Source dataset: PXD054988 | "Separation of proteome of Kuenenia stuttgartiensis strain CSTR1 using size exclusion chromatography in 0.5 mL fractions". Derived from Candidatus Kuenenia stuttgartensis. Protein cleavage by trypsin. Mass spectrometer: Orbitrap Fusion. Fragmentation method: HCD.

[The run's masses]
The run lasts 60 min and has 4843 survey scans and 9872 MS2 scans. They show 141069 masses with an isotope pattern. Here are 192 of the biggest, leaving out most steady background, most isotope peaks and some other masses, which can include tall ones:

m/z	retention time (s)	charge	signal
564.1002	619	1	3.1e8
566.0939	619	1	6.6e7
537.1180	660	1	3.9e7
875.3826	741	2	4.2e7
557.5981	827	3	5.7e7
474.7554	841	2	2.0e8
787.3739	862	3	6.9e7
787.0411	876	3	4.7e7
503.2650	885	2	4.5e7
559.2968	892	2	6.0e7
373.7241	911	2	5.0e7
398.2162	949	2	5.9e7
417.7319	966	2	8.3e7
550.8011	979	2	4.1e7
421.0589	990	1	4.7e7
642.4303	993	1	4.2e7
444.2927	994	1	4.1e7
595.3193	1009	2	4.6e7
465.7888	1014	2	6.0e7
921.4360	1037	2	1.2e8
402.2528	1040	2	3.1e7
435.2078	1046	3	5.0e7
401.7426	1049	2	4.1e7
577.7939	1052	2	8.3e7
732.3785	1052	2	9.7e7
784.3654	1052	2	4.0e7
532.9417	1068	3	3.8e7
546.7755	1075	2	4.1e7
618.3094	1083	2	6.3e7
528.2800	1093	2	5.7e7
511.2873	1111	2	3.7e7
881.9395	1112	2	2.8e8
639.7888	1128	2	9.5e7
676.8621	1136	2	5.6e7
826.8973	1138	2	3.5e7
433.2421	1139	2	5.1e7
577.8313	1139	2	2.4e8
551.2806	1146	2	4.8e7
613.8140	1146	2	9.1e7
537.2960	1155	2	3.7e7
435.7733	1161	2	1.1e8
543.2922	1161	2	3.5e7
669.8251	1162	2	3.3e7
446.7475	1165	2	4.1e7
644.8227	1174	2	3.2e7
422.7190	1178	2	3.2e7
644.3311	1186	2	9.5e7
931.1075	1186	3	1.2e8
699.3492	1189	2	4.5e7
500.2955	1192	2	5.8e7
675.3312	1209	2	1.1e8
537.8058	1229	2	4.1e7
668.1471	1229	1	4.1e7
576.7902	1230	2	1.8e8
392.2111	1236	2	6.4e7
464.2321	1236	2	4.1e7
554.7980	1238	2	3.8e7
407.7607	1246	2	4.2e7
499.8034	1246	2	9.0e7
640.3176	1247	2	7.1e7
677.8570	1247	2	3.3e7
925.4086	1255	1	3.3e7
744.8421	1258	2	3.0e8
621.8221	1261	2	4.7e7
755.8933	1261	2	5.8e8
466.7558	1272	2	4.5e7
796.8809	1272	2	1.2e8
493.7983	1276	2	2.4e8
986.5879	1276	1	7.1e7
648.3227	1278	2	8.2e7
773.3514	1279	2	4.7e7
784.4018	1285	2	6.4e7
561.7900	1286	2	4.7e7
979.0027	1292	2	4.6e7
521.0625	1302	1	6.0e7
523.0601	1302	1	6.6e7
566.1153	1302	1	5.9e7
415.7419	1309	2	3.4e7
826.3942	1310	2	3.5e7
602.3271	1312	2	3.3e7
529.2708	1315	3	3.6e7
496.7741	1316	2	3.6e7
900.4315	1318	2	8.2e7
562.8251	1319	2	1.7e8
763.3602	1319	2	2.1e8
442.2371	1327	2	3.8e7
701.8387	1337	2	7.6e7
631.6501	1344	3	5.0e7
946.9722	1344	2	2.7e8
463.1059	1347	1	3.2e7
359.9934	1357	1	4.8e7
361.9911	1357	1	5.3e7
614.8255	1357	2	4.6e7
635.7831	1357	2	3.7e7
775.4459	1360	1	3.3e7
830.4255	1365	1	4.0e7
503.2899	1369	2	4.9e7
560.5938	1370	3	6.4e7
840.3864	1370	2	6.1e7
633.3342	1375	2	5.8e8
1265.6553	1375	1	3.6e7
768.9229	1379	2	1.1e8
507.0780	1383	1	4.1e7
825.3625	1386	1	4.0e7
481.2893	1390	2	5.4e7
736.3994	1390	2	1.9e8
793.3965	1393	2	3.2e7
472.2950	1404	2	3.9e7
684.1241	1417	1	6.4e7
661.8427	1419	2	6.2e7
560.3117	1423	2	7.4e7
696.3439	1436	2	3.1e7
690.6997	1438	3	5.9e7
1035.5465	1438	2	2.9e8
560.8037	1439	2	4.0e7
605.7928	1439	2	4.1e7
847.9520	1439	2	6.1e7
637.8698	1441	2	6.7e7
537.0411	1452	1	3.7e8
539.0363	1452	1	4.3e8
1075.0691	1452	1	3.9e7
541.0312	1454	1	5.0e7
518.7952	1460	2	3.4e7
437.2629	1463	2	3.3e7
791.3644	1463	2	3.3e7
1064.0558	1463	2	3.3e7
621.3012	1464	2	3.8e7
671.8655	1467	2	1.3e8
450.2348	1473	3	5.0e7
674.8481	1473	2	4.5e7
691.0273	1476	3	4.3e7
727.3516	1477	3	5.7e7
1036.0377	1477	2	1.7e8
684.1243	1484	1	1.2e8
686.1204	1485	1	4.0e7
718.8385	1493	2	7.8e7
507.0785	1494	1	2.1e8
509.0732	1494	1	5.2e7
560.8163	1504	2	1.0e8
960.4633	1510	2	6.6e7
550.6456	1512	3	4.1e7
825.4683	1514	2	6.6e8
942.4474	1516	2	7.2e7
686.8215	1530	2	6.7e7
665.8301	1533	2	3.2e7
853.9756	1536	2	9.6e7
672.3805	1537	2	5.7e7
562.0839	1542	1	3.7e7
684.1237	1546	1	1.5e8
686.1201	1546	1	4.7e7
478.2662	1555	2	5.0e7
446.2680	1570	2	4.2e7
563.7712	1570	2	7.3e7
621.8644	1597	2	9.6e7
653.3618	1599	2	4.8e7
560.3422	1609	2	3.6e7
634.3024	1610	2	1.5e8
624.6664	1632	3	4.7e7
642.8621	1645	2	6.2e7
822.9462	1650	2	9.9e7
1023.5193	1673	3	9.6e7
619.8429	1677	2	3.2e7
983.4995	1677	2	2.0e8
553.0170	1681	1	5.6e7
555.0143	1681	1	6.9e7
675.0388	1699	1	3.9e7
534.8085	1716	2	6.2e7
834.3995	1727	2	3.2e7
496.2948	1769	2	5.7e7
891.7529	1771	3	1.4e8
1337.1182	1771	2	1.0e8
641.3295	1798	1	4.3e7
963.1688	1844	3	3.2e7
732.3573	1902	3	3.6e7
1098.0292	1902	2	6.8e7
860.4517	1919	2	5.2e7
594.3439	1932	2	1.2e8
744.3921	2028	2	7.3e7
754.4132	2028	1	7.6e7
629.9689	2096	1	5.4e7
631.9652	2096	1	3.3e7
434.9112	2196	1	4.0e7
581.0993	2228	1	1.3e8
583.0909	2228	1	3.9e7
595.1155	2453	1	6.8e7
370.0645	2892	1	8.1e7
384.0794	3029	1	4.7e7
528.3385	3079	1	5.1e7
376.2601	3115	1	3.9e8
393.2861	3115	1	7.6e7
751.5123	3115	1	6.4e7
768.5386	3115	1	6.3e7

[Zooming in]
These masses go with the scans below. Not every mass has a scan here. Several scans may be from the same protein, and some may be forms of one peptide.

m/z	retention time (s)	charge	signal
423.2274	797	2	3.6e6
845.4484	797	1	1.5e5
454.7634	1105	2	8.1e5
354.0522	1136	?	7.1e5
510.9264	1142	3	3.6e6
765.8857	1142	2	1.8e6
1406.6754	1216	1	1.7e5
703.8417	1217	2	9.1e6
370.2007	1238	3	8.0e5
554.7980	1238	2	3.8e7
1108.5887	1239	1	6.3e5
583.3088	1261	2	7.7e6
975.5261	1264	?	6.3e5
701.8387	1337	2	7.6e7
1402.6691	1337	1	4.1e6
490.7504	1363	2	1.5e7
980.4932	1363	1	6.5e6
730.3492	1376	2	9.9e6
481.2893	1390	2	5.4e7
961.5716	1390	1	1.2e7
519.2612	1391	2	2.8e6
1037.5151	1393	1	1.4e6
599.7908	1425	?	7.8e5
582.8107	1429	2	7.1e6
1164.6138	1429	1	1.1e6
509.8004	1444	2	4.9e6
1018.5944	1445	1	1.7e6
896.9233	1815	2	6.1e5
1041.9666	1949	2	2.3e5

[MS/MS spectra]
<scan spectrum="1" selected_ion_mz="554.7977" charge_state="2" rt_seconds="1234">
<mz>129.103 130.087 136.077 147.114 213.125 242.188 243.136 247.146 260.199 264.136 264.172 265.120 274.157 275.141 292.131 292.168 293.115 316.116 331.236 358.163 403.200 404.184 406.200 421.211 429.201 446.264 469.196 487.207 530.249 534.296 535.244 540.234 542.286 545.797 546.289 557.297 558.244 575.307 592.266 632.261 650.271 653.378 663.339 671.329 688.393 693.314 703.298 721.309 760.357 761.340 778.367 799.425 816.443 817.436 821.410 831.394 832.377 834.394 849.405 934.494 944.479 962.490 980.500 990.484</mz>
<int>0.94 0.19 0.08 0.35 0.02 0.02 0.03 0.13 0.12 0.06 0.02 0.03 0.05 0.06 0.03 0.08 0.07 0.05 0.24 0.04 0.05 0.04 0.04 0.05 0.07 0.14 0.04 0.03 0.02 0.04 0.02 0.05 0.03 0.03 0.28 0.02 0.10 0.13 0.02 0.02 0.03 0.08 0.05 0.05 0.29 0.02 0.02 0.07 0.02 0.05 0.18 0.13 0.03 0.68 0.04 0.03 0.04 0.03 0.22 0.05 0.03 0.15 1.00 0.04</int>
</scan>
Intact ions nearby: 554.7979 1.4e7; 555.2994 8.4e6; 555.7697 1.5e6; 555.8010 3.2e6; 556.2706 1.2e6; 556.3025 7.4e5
Proposed peptide: KYELEDALK, high
From: Large ribosomal subunit protein uL1 (rplA, Q1Q131, Kuenenia stuttgartiensis)
Peak annotations: y1-18 (129.103), y1-17 (130.087), immonium Y (136.077), y1 (147.114), y2-18 (242.188), internal EL (243.136), y2 (260.199), a2 (264.172), internal YE-28 (265.120), b2-18 (274.157), b2-17 (275.141), b2 (292.168), internal YE (293.115), internal EDA (316.116), y3 (331.236), internal LED (358.163), b3-18 (403.200), b3-17 (404.184), internal YEL (406.200), b3 (421.211), internal LEDA (429.201), y4 (446.264), internal ELED (487.207), b4 (534.296), internal YELE (535.244), prec-18^2 (545.797), prec-17^2 (546.289), y5-18 (557.297), y5 (575.307), b5 (663.339), y6 (688.393), b6-18 (760.357), b6-17 (761.340), b6 (778.367), y7-18 (799.425), y7 (817.436), a7 (821.410), b7-18 (831.394), b7-17 (832.377), b7 (849.405), a8 (934.494), b8-18 (944.479), b8 (962.490), y8 (980.500)

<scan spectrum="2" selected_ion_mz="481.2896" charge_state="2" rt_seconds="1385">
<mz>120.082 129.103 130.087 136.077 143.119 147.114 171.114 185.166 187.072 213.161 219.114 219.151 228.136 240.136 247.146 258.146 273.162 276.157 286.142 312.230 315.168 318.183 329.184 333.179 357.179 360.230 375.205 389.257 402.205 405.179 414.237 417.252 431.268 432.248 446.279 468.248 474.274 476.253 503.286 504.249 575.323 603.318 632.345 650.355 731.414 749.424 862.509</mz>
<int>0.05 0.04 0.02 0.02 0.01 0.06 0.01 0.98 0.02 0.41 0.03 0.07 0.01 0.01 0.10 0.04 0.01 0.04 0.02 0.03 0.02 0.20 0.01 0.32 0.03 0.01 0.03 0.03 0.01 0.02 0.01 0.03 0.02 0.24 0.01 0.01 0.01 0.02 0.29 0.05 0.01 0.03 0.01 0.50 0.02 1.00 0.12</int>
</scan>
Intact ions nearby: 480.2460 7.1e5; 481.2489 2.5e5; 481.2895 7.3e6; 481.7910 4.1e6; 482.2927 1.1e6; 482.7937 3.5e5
Proposed peptide: VIVFAVGEK, high
From: Large ribosomal subunit protein uL1 (rplA, Q1Q131, Kuenenia stuttgartiensis)
Peak annotations: immonium F (120.082), y1-18 (129.103), y1-17 (130.087), internal AV-28 (143.119), y1 (147.114), internal AV (171.114), a2 (185.166), internal GE (187.072), b2 (213.161), internal FA (219.114), internal VF-28 (219.151), internal AVG (228.136), internal VF (247.146), y2-18 (258.146), y2 (276.157), internal VGE (286.142), b3 (312.230), y3-18 (315.168), internal VFA (318.183), y3 (333.179), internal AVGE (357.179), internal IVF (360.230), internal FAVG (375.205), y4-18 (414.237), internal VFAV (417.252), internal IVFA (431.268), y4 (432.248), y5 (503.286), y6-18 (632.345), y6 (650.355), y7-18 (731.414), y7 (749.424), y8 (862.509)

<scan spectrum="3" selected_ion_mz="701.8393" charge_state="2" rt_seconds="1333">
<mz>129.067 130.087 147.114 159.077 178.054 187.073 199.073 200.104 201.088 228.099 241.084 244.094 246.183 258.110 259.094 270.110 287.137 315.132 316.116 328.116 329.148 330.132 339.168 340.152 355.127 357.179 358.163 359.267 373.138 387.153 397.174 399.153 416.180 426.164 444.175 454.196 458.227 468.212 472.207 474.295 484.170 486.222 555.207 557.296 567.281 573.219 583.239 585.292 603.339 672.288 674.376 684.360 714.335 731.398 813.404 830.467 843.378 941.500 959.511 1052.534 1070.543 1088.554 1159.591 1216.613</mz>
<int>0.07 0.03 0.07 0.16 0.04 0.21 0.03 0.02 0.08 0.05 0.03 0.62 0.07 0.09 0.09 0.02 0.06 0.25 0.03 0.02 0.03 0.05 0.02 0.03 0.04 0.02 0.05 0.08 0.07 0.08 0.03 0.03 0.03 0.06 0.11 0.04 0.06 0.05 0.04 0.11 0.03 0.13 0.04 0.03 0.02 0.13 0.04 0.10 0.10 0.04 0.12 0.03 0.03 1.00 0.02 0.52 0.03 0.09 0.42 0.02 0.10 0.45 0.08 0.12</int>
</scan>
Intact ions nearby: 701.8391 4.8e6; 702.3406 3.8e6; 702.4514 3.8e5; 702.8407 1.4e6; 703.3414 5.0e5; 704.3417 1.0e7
Proposed peptide: DAGAEEVGAEDLVK, high
From: Large ribosomal subunit protein uL1 (rplA, Q1Q131, Kuenenia stuttgartiensis)
Peak annotations: internal AG (129.067), y1-17 (130.087), y1 (147.114), a2 (159.077), b2 (187.073), internal AGA (200.104), internal AE (201.088), internal EE-18 (241.084), b3 (244.094), y2 (246.183), internal GAE (258.110), internal EE (259.094), a4 (287.137), b4 (315.132), internal AED (316.116), internal AGAE (329.148), internal AEE (330.132), internal EEV-18 (340.152), internal EVGA (357.179), internal EEV (358.163), y3 (359.267), internal GAED (373.138), internal GAEE (387.153), a5 (416.180), b5-18 (426.164), b5 (444.175), y4 (474.295), b6-18 (555.207), b6 (573.219), y5 (603.339), b7 (672.288), y6 (674.376), y7 (731.398), y8 (830.467), y9-18 (941.500), y9 (959.511), y10-18 (1070.543), y10 (1088.554), y11 (1159.591), y12 (1216.613)

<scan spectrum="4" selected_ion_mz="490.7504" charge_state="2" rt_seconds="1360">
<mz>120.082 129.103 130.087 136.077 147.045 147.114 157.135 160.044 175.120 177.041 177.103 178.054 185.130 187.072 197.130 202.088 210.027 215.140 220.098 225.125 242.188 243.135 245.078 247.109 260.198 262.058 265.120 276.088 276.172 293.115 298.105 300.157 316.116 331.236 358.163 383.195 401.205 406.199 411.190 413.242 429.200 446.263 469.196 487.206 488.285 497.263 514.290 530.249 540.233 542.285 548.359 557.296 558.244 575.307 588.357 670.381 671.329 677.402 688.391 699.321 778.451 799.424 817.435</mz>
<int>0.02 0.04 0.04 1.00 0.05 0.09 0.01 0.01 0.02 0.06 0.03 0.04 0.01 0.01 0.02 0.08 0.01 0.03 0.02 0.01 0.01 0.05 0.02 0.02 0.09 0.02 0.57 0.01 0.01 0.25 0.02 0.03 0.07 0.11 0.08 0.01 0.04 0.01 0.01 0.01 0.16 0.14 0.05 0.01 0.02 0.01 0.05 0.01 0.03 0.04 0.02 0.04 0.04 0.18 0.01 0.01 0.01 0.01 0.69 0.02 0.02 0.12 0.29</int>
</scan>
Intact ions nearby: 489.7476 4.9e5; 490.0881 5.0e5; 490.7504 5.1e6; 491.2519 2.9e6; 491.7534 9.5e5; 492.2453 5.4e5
Against scan 1, the neutral mass is about 128.09 Da lighter. Recurring here: scan 1's y1, y2, y3, y4, y5, y6 and y7. Shifted by that mass: that scan's b3 to 293.115 (b2 here), b4 to 406.199 (b3 here).
Proposed peptide: YELEDALK, high
From: Large ribosomal subunit protein uL1 (rplA, Q1Q131, Kuenenia stuttgartiensis)
Peak annotations: y1-18 (129.103), y1-17 (130.087), immonium Y (136.077), y1 (147.114), internal AL-28 (157.135), internal AL (185.130), internal DA (187.072), internal EL-28 (215.140), internal EL-18 (225.125), y2-18 (242.188), internal EL (243.135), internal ED (245.078), y2 (260.198), a2 (265.120), b2 (293.115), internal EDA-18 (298.105), internal DAL (300.157), internal EDA (316.116), y3 (331.236), internal LED (358.163), b3 (406.199), internal LEDA (429.200), y4 (446.263), internal ELED (487.206), y5-18 (557.296), y5 (575.307), y6-18 (670.381), y6 (688.391), y7-18 (799.424), y7 (817.435)

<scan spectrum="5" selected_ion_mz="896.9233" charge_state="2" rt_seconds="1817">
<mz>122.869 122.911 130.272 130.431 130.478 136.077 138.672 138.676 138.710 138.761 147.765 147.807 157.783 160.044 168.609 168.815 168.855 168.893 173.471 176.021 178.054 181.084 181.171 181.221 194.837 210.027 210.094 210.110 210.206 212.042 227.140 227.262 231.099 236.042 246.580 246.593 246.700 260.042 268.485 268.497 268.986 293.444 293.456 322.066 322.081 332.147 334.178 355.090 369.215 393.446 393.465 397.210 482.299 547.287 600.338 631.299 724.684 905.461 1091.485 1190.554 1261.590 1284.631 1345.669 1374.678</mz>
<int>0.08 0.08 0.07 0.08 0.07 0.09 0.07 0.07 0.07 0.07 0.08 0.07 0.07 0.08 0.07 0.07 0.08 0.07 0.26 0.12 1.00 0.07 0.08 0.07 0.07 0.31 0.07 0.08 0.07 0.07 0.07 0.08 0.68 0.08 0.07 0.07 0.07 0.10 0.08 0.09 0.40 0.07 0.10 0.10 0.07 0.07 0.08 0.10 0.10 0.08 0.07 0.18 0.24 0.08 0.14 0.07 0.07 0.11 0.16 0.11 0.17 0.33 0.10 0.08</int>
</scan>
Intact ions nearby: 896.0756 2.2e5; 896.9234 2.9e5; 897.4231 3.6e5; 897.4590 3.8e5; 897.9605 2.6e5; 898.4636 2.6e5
Proposed peptide: KVEGGWGDFDVAISTPD, fairly high
From: Large ribosomal subunit protein uL1 (rplA, Q1Q131, Kuenenia stuttgartiensis)
Peak annotations: y2 (231.099), y3 (332.147), b4-17 (397.210), b12^2 (631.299), b10 (1091.485), b11 (1190.554), b12 (1261.590), b13 (1374.678)

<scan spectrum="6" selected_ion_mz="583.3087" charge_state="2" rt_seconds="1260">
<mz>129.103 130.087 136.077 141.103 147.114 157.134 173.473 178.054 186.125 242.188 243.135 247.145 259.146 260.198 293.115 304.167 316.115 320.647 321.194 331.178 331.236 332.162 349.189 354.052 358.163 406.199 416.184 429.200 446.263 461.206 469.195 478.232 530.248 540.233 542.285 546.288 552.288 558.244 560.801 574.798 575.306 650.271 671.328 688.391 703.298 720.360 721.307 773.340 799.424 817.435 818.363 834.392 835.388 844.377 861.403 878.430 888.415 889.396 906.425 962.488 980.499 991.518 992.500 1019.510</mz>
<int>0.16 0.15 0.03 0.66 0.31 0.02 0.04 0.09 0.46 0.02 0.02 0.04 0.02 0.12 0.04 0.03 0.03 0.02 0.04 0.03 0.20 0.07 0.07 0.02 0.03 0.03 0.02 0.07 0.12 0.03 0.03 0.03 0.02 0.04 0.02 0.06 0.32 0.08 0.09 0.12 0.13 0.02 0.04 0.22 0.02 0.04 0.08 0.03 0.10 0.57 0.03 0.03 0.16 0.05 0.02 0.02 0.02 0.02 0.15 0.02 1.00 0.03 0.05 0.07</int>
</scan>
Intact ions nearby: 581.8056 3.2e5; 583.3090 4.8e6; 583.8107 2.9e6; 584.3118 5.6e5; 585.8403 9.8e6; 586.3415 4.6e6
Against scan 1, this peptide measures about 57.02 Da heavier. Shared peaks include that scan's y1, y2, y3, y4, y5, y6, y7 and y8. Shifted by that mass: that scan's b2 to 349.189, b3 to 478.232, b5 to 720.360, b6 to 835.388, b7 to 906.425.
Proposed peptide: (+57.02)-KYELEDALK, medium; alternatively K(+57.02)YELEDALK, very low
From: Large ribosomal subunit protein uL1 (rplA, Q1Q131, Kuenenia stuttgartiensis)
Peak annotations under the best match: y1-18 (129.103), y1-17 (130.087), immonium Y (136.077), y1 (147.114), b1 (186.125), y2-18 (242.188), internal EL (243.135), y2 (260.198), internal YE (293.115), internal EDA (316.115), a2 (321.194), b2-18 (331.178), y3 (331.236), b2-17 (332.162), b2 (349.189), internal LED (358.163), internal YEL (406.199), internal LEDA (429.200), y4 (446.263), b3-17 (461.206), b3 (478.232), prec-17^2 (574.798), y5 (575.306), y6 (688.391), b5 (720.360), y7-18 (799.424), y7 (817.435), b6-17 (818.363), b6 (835.388), a7 (878.430), b7-18 (888.415), b7-17 (889.396), b7 (906.425), y8-18 (962.488), y8 (980.499), a8 (991.518), b8 (1019.510)

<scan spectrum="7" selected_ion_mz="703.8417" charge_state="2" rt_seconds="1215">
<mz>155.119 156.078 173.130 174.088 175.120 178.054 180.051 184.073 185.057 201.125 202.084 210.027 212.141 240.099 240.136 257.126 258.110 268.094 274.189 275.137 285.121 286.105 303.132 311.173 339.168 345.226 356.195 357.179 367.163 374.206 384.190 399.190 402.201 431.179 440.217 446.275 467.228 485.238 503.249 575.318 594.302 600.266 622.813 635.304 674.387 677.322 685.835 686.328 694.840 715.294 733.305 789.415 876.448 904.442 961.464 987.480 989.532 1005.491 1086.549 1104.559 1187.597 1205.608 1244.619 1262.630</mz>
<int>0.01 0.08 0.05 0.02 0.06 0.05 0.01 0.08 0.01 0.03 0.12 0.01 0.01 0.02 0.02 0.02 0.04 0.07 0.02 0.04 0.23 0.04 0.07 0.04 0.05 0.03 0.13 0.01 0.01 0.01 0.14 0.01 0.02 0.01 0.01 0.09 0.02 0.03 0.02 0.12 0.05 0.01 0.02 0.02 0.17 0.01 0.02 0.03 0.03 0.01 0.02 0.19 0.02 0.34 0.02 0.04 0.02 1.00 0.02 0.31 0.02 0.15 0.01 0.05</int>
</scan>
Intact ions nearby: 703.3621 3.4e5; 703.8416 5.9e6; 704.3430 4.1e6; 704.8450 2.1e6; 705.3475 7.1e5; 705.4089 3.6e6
Proposed peptide: (+57.02)-SGTVTDDVETAVR, fairly high
From: Large ribosomal subunit protein uL1 (rplA, Q1Q131, Kuenenia stuttgartiensis)
Peak annotations: internal TV-28 (173.130), a2 (174.088), y1 (175.120), b2-18 (184.073), internal TV (201.125), b2 (202.084), y2 (274.189), a3 (275.137), b3-18 (285.121), b3 (303.132), y3 (345.226), a4 (374.206), b4-18 (384.190), b4 (402.201), internal VTDD (431.179), y4 (446.275), b5-18 (485.238), b5 (503.249), y5 (575.318), y11-18^2 (594.302), b6-18 (600.266), y12-18^2 (622.813), y6 (674.387), prec-18^2 (694.840), b7-18 (715.294), b7 (733.305), y7 (789.415), y8 (904.442), y9-18 (987.480), y9 (1005.491), y10-18 (1086.549), y10 (1104.559), y11-18 (1187.597), y11 (1205.608), y12-18 (1244.619), y12 (1262.630)

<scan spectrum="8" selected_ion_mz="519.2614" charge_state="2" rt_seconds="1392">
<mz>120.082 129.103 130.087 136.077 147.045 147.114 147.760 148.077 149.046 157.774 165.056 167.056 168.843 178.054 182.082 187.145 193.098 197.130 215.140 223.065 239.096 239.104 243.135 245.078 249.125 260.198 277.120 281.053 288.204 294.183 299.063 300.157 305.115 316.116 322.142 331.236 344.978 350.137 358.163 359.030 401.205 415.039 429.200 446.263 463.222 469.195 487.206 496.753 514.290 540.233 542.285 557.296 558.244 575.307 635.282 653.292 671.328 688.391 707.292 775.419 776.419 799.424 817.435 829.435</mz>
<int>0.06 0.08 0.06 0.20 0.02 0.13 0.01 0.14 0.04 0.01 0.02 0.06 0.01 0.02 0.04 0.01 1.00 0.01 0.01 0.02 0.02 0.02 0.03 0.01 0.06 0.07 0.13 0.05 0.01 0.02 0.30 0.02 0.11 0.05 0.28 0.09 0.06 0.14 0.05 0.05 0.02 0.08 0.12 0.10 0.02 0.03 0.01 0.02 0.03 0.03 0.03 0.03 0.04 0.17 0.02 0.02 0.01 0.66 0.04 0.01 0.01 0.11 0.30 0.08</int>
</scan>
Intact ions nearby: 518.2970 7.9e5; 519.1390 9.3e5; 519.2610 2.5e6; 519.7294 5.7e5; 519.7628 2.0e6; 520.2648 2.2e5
Against scan 4, the neutral mass is about 57.02 Da heavier. Recurring here: that scan's y1, y2, y3, y4, y5, y6 and y7. Moved by the same mass: that scan's b2 to 350.137, b3 to 463.222.
Proposed peptide: (+57.02)-YELEDALK, fairly high
From: Large ribosomal subunit protein uL1 (rplA, Q1Q131, Kuenenia stuttgartiensis)
Peak annotations: y1-18 (129.103), y1-17 (130.087), immonium Y (136.077), y1 (147.114), a1 (193.098), internal EL-28 (215.140), internal EL (243.135), internal ED (245.078), y2 (260.198), internal DAL (300.157), internal EDA (316.116), a2 (322.142), y3 (331.236), b2 (350.137), internal LED (358.163), internal LEDA (429.200), y4 (446.263), b3 (463.222), internal ELED (487.206), y5-18 (557.296), y5 (575.307), y6 (688.391), b5 (707.292), y7-18 (799.424), y7 (817.435)

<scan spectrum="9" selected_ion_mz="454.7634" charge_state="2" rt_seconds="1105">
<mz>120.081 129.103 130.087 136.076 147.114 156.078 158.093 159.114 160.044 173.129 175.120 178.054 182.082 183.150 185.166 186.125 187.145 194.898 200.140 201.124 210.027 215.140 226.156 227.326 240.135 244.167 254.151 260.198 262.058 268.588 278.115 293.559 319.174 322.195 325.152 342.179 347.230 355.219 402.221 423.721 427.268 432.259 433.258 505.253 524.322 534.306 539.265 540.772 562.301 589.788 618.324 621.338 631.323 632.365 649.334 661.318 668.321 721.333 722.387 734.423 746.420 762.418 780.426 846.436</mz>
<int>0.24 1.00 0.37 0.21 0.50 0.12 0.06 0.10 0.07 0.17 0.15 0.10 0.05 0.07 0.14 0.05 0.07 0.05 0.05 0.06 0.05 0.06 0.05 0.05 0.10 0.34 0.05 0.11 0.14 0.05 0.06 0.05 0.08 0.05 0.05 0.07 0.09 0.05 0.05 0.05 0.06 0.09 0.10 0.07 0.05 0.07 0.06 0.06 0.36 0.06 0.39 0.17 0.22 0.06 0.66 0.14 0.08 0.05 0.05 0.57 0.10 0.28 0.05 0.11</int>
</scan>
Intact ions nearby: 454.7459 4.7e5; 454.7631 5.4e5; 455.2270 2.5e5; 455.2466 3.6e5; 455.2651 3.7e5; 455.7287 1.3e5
Proposed peptide: RYLESLK, low
From: Large ribosomal subunit protein uL1 (rplA, Q1Q131, Kuenenia stuttgartiensis), if the peptide is right
Peak annotations: y1-18 (129.103), y1-17 (130.087), immonium Y (136.076), y1 (147.114), y2 (260.198), y3 (347.230), b3 (433.258), a4 (534.306), b4 (562.301), a5 (621.338), b5-18 (631.323), b5 (649.334), a6 (734.423), b6 (762.418)

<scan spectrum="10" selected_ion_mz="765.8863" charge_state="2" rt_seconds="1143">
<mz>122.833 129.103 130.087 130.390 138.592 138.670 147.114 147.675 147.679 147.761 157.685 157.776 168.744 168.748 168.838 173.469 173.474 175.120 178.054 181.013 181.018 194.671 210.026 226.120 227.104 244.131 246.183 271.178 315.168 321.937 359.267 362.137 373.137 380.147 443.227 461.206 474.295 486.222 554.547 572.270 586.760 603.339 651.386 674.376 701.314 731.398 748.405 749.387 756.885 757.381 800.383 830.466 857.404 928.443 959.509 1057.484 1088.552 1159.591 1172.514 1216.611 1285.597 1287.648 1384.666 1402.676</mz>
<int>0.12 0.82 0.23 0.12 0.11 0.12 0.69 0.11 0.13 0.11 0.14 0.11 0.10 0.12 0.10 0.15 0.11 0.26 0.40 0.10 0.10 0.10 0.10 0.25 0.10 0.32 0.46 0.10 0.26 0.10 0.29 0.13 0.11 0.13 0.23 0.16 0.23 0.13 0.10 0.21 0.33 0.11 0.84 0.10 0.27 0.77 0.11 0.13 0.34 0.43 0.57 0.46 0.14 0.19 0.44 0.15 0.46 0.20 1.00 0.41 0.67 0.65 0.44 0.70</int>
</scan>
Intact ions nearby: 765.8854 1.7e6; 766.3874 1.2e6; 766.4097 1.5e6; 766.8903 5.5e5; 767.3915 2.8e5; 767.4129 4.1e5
Compared with scan 3, the neutral mass is about 128.09 Da heavier. The peaks in common include that scan's y5, y6, y7, y8, y9, y10, y11 and y12. Moved by the same mass: that scan's b2 to 315.168 (b3 here), b4 to 443.227 (b5 here), b5 to 572.270 (b6 here), b6 to 701.314 (b7 here), b7 to 800.383 (b8 here).
Proposed peptide: KDAGAEEVGAEDLVK, high
From: Large ribosomal subunit protein uL1 (rplA, Q1Q131, Kuenenia stuttgartiensis)
Peak annotations: y1-18 (129.103), y1-17 (130.087), y1 (147.114), b2-18 (226.120), b2-17 (227.104), b2 (244.131), y2 (246.183), b3 (315.168), y3 (359.267), internal GAED (373.137), b5 (443.227), y4 (474.295), b6 (572.270), b12^2 (586.760), y5 (603.339), y6 (674.376), b7 (701.314), y7 (731.398), prec-18^2 (756.885), prec-17^2 (757.381), b8 (800.383), y8 (830.466), b9 (857.404), b10 (928.443), y9 (959.509), b11 (1057.484), y10 (1088.552), y11 (1159.591), b12 (1172.514), y12 (1216.611), b13 (1285.597), y13 (1287.648), b14 (1384.666), y14 (1402.676)

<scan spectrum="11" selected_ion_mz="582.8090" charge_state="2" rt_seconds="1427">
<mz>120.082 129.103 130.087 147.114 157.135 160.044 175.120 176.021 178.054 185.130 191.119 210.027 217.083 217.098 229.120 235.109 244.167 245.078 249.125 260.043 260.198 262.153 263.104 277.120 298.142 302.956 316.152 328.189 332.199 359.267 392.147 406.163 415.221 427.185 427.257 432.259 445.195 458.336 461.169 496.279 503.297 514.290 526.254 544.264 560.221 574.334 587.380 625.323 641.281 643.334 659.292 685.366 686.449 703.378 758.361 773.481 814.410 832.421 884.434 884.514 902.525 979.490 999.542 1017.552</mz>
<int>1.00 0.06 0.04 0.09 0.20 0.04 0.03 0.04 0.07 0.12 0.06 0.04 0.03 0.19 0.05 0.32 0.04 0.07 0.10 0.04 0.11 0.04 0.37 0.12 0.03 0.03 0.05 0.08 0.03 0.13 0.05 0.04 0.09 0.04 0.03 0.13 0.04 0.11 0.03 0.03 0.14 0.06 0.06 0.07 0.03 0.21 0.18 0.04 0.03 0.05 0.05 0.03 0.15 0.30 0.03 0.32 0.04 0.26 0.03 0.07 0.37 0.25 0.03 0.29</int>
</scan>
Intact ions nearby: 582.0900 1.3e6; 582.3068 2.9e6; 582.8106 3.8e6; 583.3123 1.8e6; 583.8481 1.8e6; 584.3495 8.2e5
Proposed peptide: FDESVEVVIK, high
From: Large ribosomal subunit protein uL1 (rplA, Q1Q131, Kuenenia stuttgartiensis)
Peak annotations: immonium F (120.082), y1-18 (129.103), y1-17 (130.087), y1 (147.114), internal ES (217.083), internal VE (229.120), a2 (235.109), internal DE (245.078), y2 (260.198), b2 (263.104), internal ESV-18 (298.142), internal ESV (316.152), internal VEV (328.189), y3 (359.267), b3 (392.147), internal SVEV (415.221), internal VEVV (427.257), internal ESVE (445.195), y4 (458.336), b4-18 (461.169), y5 (587.380), y6 (686.449), y7 (773.481), y8-18 (884.514), y8 (902.525), y9-18 (999.542), y9 (1017.552)

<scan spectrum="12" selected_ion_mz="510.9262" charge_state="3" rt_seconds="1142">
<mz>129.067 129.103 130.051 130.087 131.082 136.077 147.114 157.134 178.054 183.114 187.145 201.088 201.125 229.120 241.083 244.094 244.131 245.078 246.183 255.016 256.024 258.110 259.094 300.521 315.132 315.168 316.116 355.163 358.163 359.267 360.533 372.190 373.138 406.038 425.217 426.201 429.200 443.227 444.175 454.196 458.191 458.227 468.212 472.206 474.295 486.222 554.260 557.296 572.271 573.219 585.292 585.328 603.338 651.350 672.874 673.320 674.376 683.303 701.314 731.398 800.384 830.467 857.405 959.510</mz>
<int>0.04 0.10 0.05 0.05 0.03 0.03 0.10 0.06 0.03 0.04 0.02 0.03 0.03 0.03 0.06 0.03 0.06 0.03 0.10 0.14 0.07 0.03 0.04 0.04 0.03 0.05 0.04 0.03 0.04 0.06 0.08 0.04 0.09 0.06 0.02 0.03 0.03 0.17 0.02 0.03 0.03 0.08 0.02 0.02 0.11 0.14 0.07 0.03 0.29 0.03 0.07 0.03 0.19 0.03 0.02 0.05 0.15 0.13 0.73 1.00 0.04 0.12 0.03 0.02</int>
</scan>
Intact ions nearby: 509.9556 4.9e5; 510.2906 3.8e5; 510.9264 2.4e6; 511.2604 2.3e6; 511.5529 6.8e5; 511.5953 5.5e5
The same neutral mass as scan 10, in a different charge state and at about the same time. Recurring here: that scan's y2, y3, y4, y5, y6, y7, y8 and y9.
Proposed peptide: KDAGAEEVGAEDLVK, high
From: Large ribosomal subunit protein uL1 (rplA, Q1Q131, Kuenenia stuttgartiensis)
Peak annotations: internal AG (129.067), y1-18 (129.103), y1-17 (130.087), y1 (147.114), internal AE (201.088), internal EV-28 (201.125), internal EV (229.120), internal EE-18 (241.083), internal DAG (244.094), b2 (244.131), internal ED (245.078), y2 (246.183), internal GAE (258.110), internal EE (259.094), internal DAGA (315.132), b3 (315.168), internal AED (316.116), b4-17 (355.163), internal EEV (358.163), y3 (359.267), b4 (372.190), internal GAED (373.138), b5-18 (425.217), b5-17 (426.201), internal AEEV (429.200), b5 (443.227), y4 (474.295), b6-18 (554.260), b6 (572.271), y5-18 (585.328), y5 (603.338), a7 (673.320), y6 (674.376), b7-18 (683.303), b7 (701.314), y7 (731.398), b8 (800.384), y8 (830.467), b9 (857.405), y9 (959.510)

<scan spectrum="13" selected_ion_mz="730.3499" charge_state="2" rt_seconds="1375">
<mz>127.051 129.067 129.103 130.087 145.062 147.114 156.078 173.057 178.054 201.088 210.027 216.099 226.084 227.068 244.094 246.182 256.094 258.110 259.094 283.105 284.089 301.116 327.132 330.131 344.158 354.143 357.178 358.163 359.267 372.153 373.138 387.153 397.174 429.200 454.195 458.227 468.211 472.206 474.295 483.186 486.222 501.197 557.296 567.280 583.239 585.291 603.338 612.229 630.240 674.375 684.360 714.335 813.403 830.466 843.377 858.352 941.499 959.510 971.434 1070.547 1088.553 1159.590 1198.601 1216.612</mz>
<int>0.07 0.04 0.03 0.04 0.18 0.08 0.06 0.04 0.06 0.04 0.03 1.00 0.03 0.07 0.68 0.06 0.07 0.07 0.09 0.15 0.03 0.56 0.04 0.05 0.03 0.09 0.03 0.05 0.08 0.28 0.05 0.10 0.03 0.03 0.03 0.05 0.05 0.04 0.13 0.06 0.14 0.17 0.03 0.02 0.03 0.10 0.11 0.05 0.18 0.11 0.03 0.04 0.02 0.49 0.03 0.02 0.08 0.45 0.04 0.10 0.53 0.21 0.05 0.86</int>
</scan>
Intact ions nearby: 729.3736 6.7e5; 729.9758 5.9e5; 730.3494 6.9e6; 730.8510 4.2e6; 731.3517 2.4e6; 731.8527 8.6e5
Proposed peptide: (+57.02)-DAGAEEVGAEDLVK, low; alternatively D(+57.02)AGAEEVGAEDLVK, very low
From: Large ribosomal subunit protein uL1 (rplA, Q1Q131, Kuenenia stuttgartiensis)
Peak annotations under the best match: internal AG (129.067), y1-18 (129.103), y1-17 (130.087), a1 (145.062), y1 (147.114), b1 (173.057), internal AE (201.088), a2 (216.099), b2-18 (226.084), b2 (244.094), y2 (246.182), internal GAE (258.110), internal EE (259.094), b3-18 (283.105), b3 (301.116), internal AEE (330.131), a4 (344.158), b4-18 (354.143), internal EVGA (357.178), internal EEV (358.163), y3 (359.267), b4 (372.153), internal GAED (373.138), internal GAEE (387.153), internal AEEV (429.200), y4 (474.295), b5-18 (483.186), b5 (501.197), y5 (603.338), b6-18 (612.229), b6 (630.240), y6 (674.375), y8 (830.466), y9-18 (941.499), y9 (959.510), y10-18 (1070.547), y10 (1088.553), y11 (1159.590), y12-18 (1198.601), y12 (1216.612)

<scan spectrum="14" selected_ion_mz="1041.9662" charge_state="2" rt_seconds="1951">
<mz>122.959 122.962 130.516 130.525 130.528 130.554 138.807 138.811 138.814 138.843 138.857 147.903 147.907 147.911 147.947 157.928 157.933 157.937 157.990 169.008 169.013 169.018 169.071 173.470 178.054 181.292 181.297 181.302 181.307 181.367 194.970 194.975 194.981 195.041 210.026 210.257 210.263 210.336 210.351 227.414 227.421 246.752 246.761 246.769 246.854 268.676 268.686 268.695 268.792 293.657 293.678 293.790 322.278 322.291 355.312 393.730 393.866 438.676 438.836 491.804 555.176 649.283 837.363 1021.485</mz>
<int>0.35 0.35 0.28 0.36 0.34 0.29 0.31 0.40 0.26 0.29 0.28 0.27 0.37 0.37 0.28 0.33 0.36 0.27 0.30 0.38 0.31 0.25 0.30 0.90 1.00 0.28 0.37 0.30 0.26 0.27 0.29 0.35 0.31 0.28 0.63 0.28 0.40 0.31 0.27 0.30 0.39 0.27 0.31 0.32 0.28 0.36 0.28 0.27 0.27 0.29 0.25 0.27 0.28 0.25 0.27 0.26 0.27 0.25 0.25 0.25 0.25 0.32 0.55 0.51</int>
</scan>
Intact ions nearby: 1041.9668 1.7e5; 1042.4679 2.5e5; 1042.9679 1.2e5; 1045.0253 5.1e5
Proposed peptide: VEGGWGDFDVAISTPDMMR, low
From: Large ribosomal subunit protein uL1 (rplA, Q1Q131, Kuenenia stuttgartiensis), if the peptide is right
Peak annotations: y5 (649.283), y7 (837.363), y9 (1021.485)

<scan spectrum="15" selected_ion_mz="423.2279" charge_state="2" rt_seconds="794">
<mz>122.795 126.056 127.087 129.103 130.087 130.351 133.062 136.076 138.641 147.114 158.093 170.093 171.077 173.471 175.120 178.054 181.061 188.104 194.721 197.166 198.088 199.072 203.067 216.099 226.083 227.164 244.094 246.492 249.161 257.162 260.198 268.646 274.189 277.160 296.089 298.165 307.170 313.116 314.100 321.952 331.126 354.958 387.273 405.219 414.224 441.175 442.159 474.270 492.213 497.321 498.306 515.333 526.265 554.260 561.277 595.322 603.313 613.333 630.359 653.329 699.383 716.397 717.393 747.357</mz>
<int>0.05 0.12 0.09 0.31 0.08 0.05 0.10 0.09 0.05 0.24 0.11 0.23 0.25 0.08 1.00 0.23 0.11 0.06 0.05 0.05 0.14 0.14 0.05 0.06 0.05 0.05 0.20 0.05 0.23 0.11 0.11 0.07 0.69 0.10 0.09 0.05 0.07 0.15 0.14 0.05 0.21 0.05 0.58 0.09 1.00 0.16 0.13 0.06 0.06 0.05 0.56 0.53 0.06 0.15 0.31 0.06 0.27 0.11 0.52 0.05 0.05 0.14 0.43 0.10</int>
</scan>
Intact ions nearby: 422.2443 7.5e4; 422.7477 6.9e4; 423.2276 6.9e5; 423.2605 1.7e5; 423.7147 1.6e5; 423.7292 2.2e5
Proposed peptide: QSDQLVR, high
From: Large ribosomal subunit protein uL1 (rplA, Q1Q131, Kuenenia stuttgartiensis)
Peak annotations: y1-17 (158.093), y1 (175.120), a2 (188.104), b2-18 (198.088), b2-17 (199.072), internal SD (203.067), b2 (216.099), internal DQ (244.094), y2-17 (257.162), y2 (274.189), y5-17^2 (307.170), b3-18 (313.116), b3-17 (314.100), b3 (331.126), y3 (387.273), prec-18^2 (414.224), b4-18 (441.175), b4-17 (442.159), y4-18 (497.321), y4-17 (498.306), y4 (515.333), b5-18 (554.260), y5-17 (613.333), y5 (630.359), b6-18 (653.329), y6-18 (699.383), y6 (717.393)

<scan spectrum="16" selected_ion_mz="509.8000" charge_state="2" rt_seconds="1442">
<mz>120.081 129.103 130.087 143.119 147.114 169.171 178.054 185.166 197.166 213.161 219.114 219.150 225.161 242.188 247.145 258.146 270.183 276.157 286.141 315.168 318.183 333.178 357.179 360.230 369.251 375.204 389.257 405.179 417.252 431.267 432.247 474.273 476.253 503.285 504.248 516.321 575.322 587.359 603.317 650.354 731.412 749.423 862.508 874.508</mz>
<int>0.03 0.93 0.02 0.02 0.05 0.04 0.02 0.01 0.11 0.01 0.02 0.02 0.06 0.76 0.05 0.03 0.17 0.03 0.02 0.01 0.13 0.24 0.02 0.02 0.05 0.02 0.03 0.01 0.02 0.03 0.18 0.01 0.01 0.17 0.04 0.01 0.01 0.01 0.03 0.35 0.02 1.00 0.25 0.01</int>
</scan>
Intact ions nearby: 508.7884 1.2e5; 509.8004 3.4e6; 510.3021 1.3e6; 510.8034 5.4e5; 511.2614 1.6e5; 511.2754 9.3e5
Against scan 2, this peptide measures about 57.02 Da heavier. Shared peaks include that scan's y1, y2, y3, y4, y5, y6, y7 and y8. Shifted by that mass: that scan's b2 to 270.183, b3 to 369.251.
Proposed peptide: (+57.02)-VIVFAVGEK, fairly high
From: Large ribosomal subunit protein uL1 (rplA, Q1Q131, Kuenenia stuttgartiensis)
Peak annotations: immonium F (120.081), a1 (129.103), y1-17 (130.087), y1 (147.114), internal IV-28 (185.166), internal IV (213.161), internal FA (219.114), internal VF-28 (219.150), a2 (242.188), internal VF (247.145), y2-18 (258.146), b2 (270.183), y2 (276.157), internal VGE (286.141), y3-18 (315.168), internal VFA (318.183), y3 (333.178), internal AVGE (357.179), internal IVF (360.230), b3 (369.251), internal FAVG (375.204), internal VFAV (417.252), internal IVFA (431.267), y4 (432.247), y5 (503.285), b4 (516.321), b5 (587.359), y6 (650.354), y7-18 (731.412), y7 (749.423), y8 (862.508)

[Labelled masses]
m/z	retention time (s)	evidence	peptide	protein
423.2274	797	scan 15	QSDQLVR	rplA
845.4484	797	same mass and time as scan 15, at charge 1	QSDQLVR	rplA
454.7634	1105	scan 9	RYLESLK (only a guess)	rplA, if the peptide is right
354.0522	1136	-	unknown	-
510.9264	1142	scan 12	KDAGAEEVGAEDLVK	rplA
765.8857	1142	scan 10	KDAGAEEVGAEDLVK	rplA
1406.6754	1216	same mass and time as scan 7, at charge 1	(+57.02)-SGTVTDDVETAVR	rplA
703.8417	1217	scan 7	(+57.02)-SGTVTDDVETAVR	rplA
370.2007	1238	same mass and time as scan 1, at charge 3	KYELEDALK	rplA
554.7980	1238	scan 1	KYELEDALK	rplA
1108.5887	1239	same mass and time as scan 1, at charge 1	KYELEDALK	rplA
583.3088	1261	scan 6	(+57.02)-KYELEDALK (site uncertain)	rplA
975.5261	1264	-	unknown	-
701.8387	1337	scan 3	DAGAEEVGAEDLVK	rplA
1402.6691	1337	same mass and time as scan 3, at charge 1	DAGAEEVGAEDLVK	rplA
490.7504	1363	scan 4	YELEDALK	rplA
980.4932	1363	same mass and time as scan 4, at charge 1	YELEDALK	rplA
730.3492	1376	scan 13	(+57.02)-DAGAEEVGAEDLVK (site uncertain)	rplA
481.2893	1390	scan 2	VIVFAVGEK	rplA
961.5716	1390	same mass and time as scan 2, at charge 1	VIVFAVGEK	rplA
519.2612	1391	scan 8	(+57.02)-YELEDALK	rplA
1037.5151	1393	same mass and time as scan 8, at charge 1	(+57.02)-YELEDALK	rplA
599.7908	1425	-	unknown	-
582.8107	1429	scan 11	FDESVEVVIK	rplA
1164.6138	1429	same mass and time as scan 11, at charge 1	FDESVEVVIK	rplA
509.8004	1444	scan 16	(+57.02)-VIVFAVGEK	rplA
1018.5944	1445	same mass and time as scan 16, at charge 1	(+57.02)-VIVFAVGEK	rplA
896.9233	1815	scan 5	KVEGGWGDFDVAISTPD	rplA
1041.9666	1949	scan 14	VEGGWGDFDVAISTPDMMR (uncertain)	rplA, if the peptide is right

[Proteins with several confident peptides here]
- Scans 1, 2, 3, 4, 5, 6, 7, 8, 10, 11, 12, 13, 15 and 16: 9 peptides of Large ribosomal subunit protein uL1 (rplA, Q1Q131, Kuenenia stuttgartiensis). These scans cover residues 20-28, 38-47, 54-60, 75-83, 88-119 and 142-154 of its 226 residues. Scans 9 and 14 may belong here too.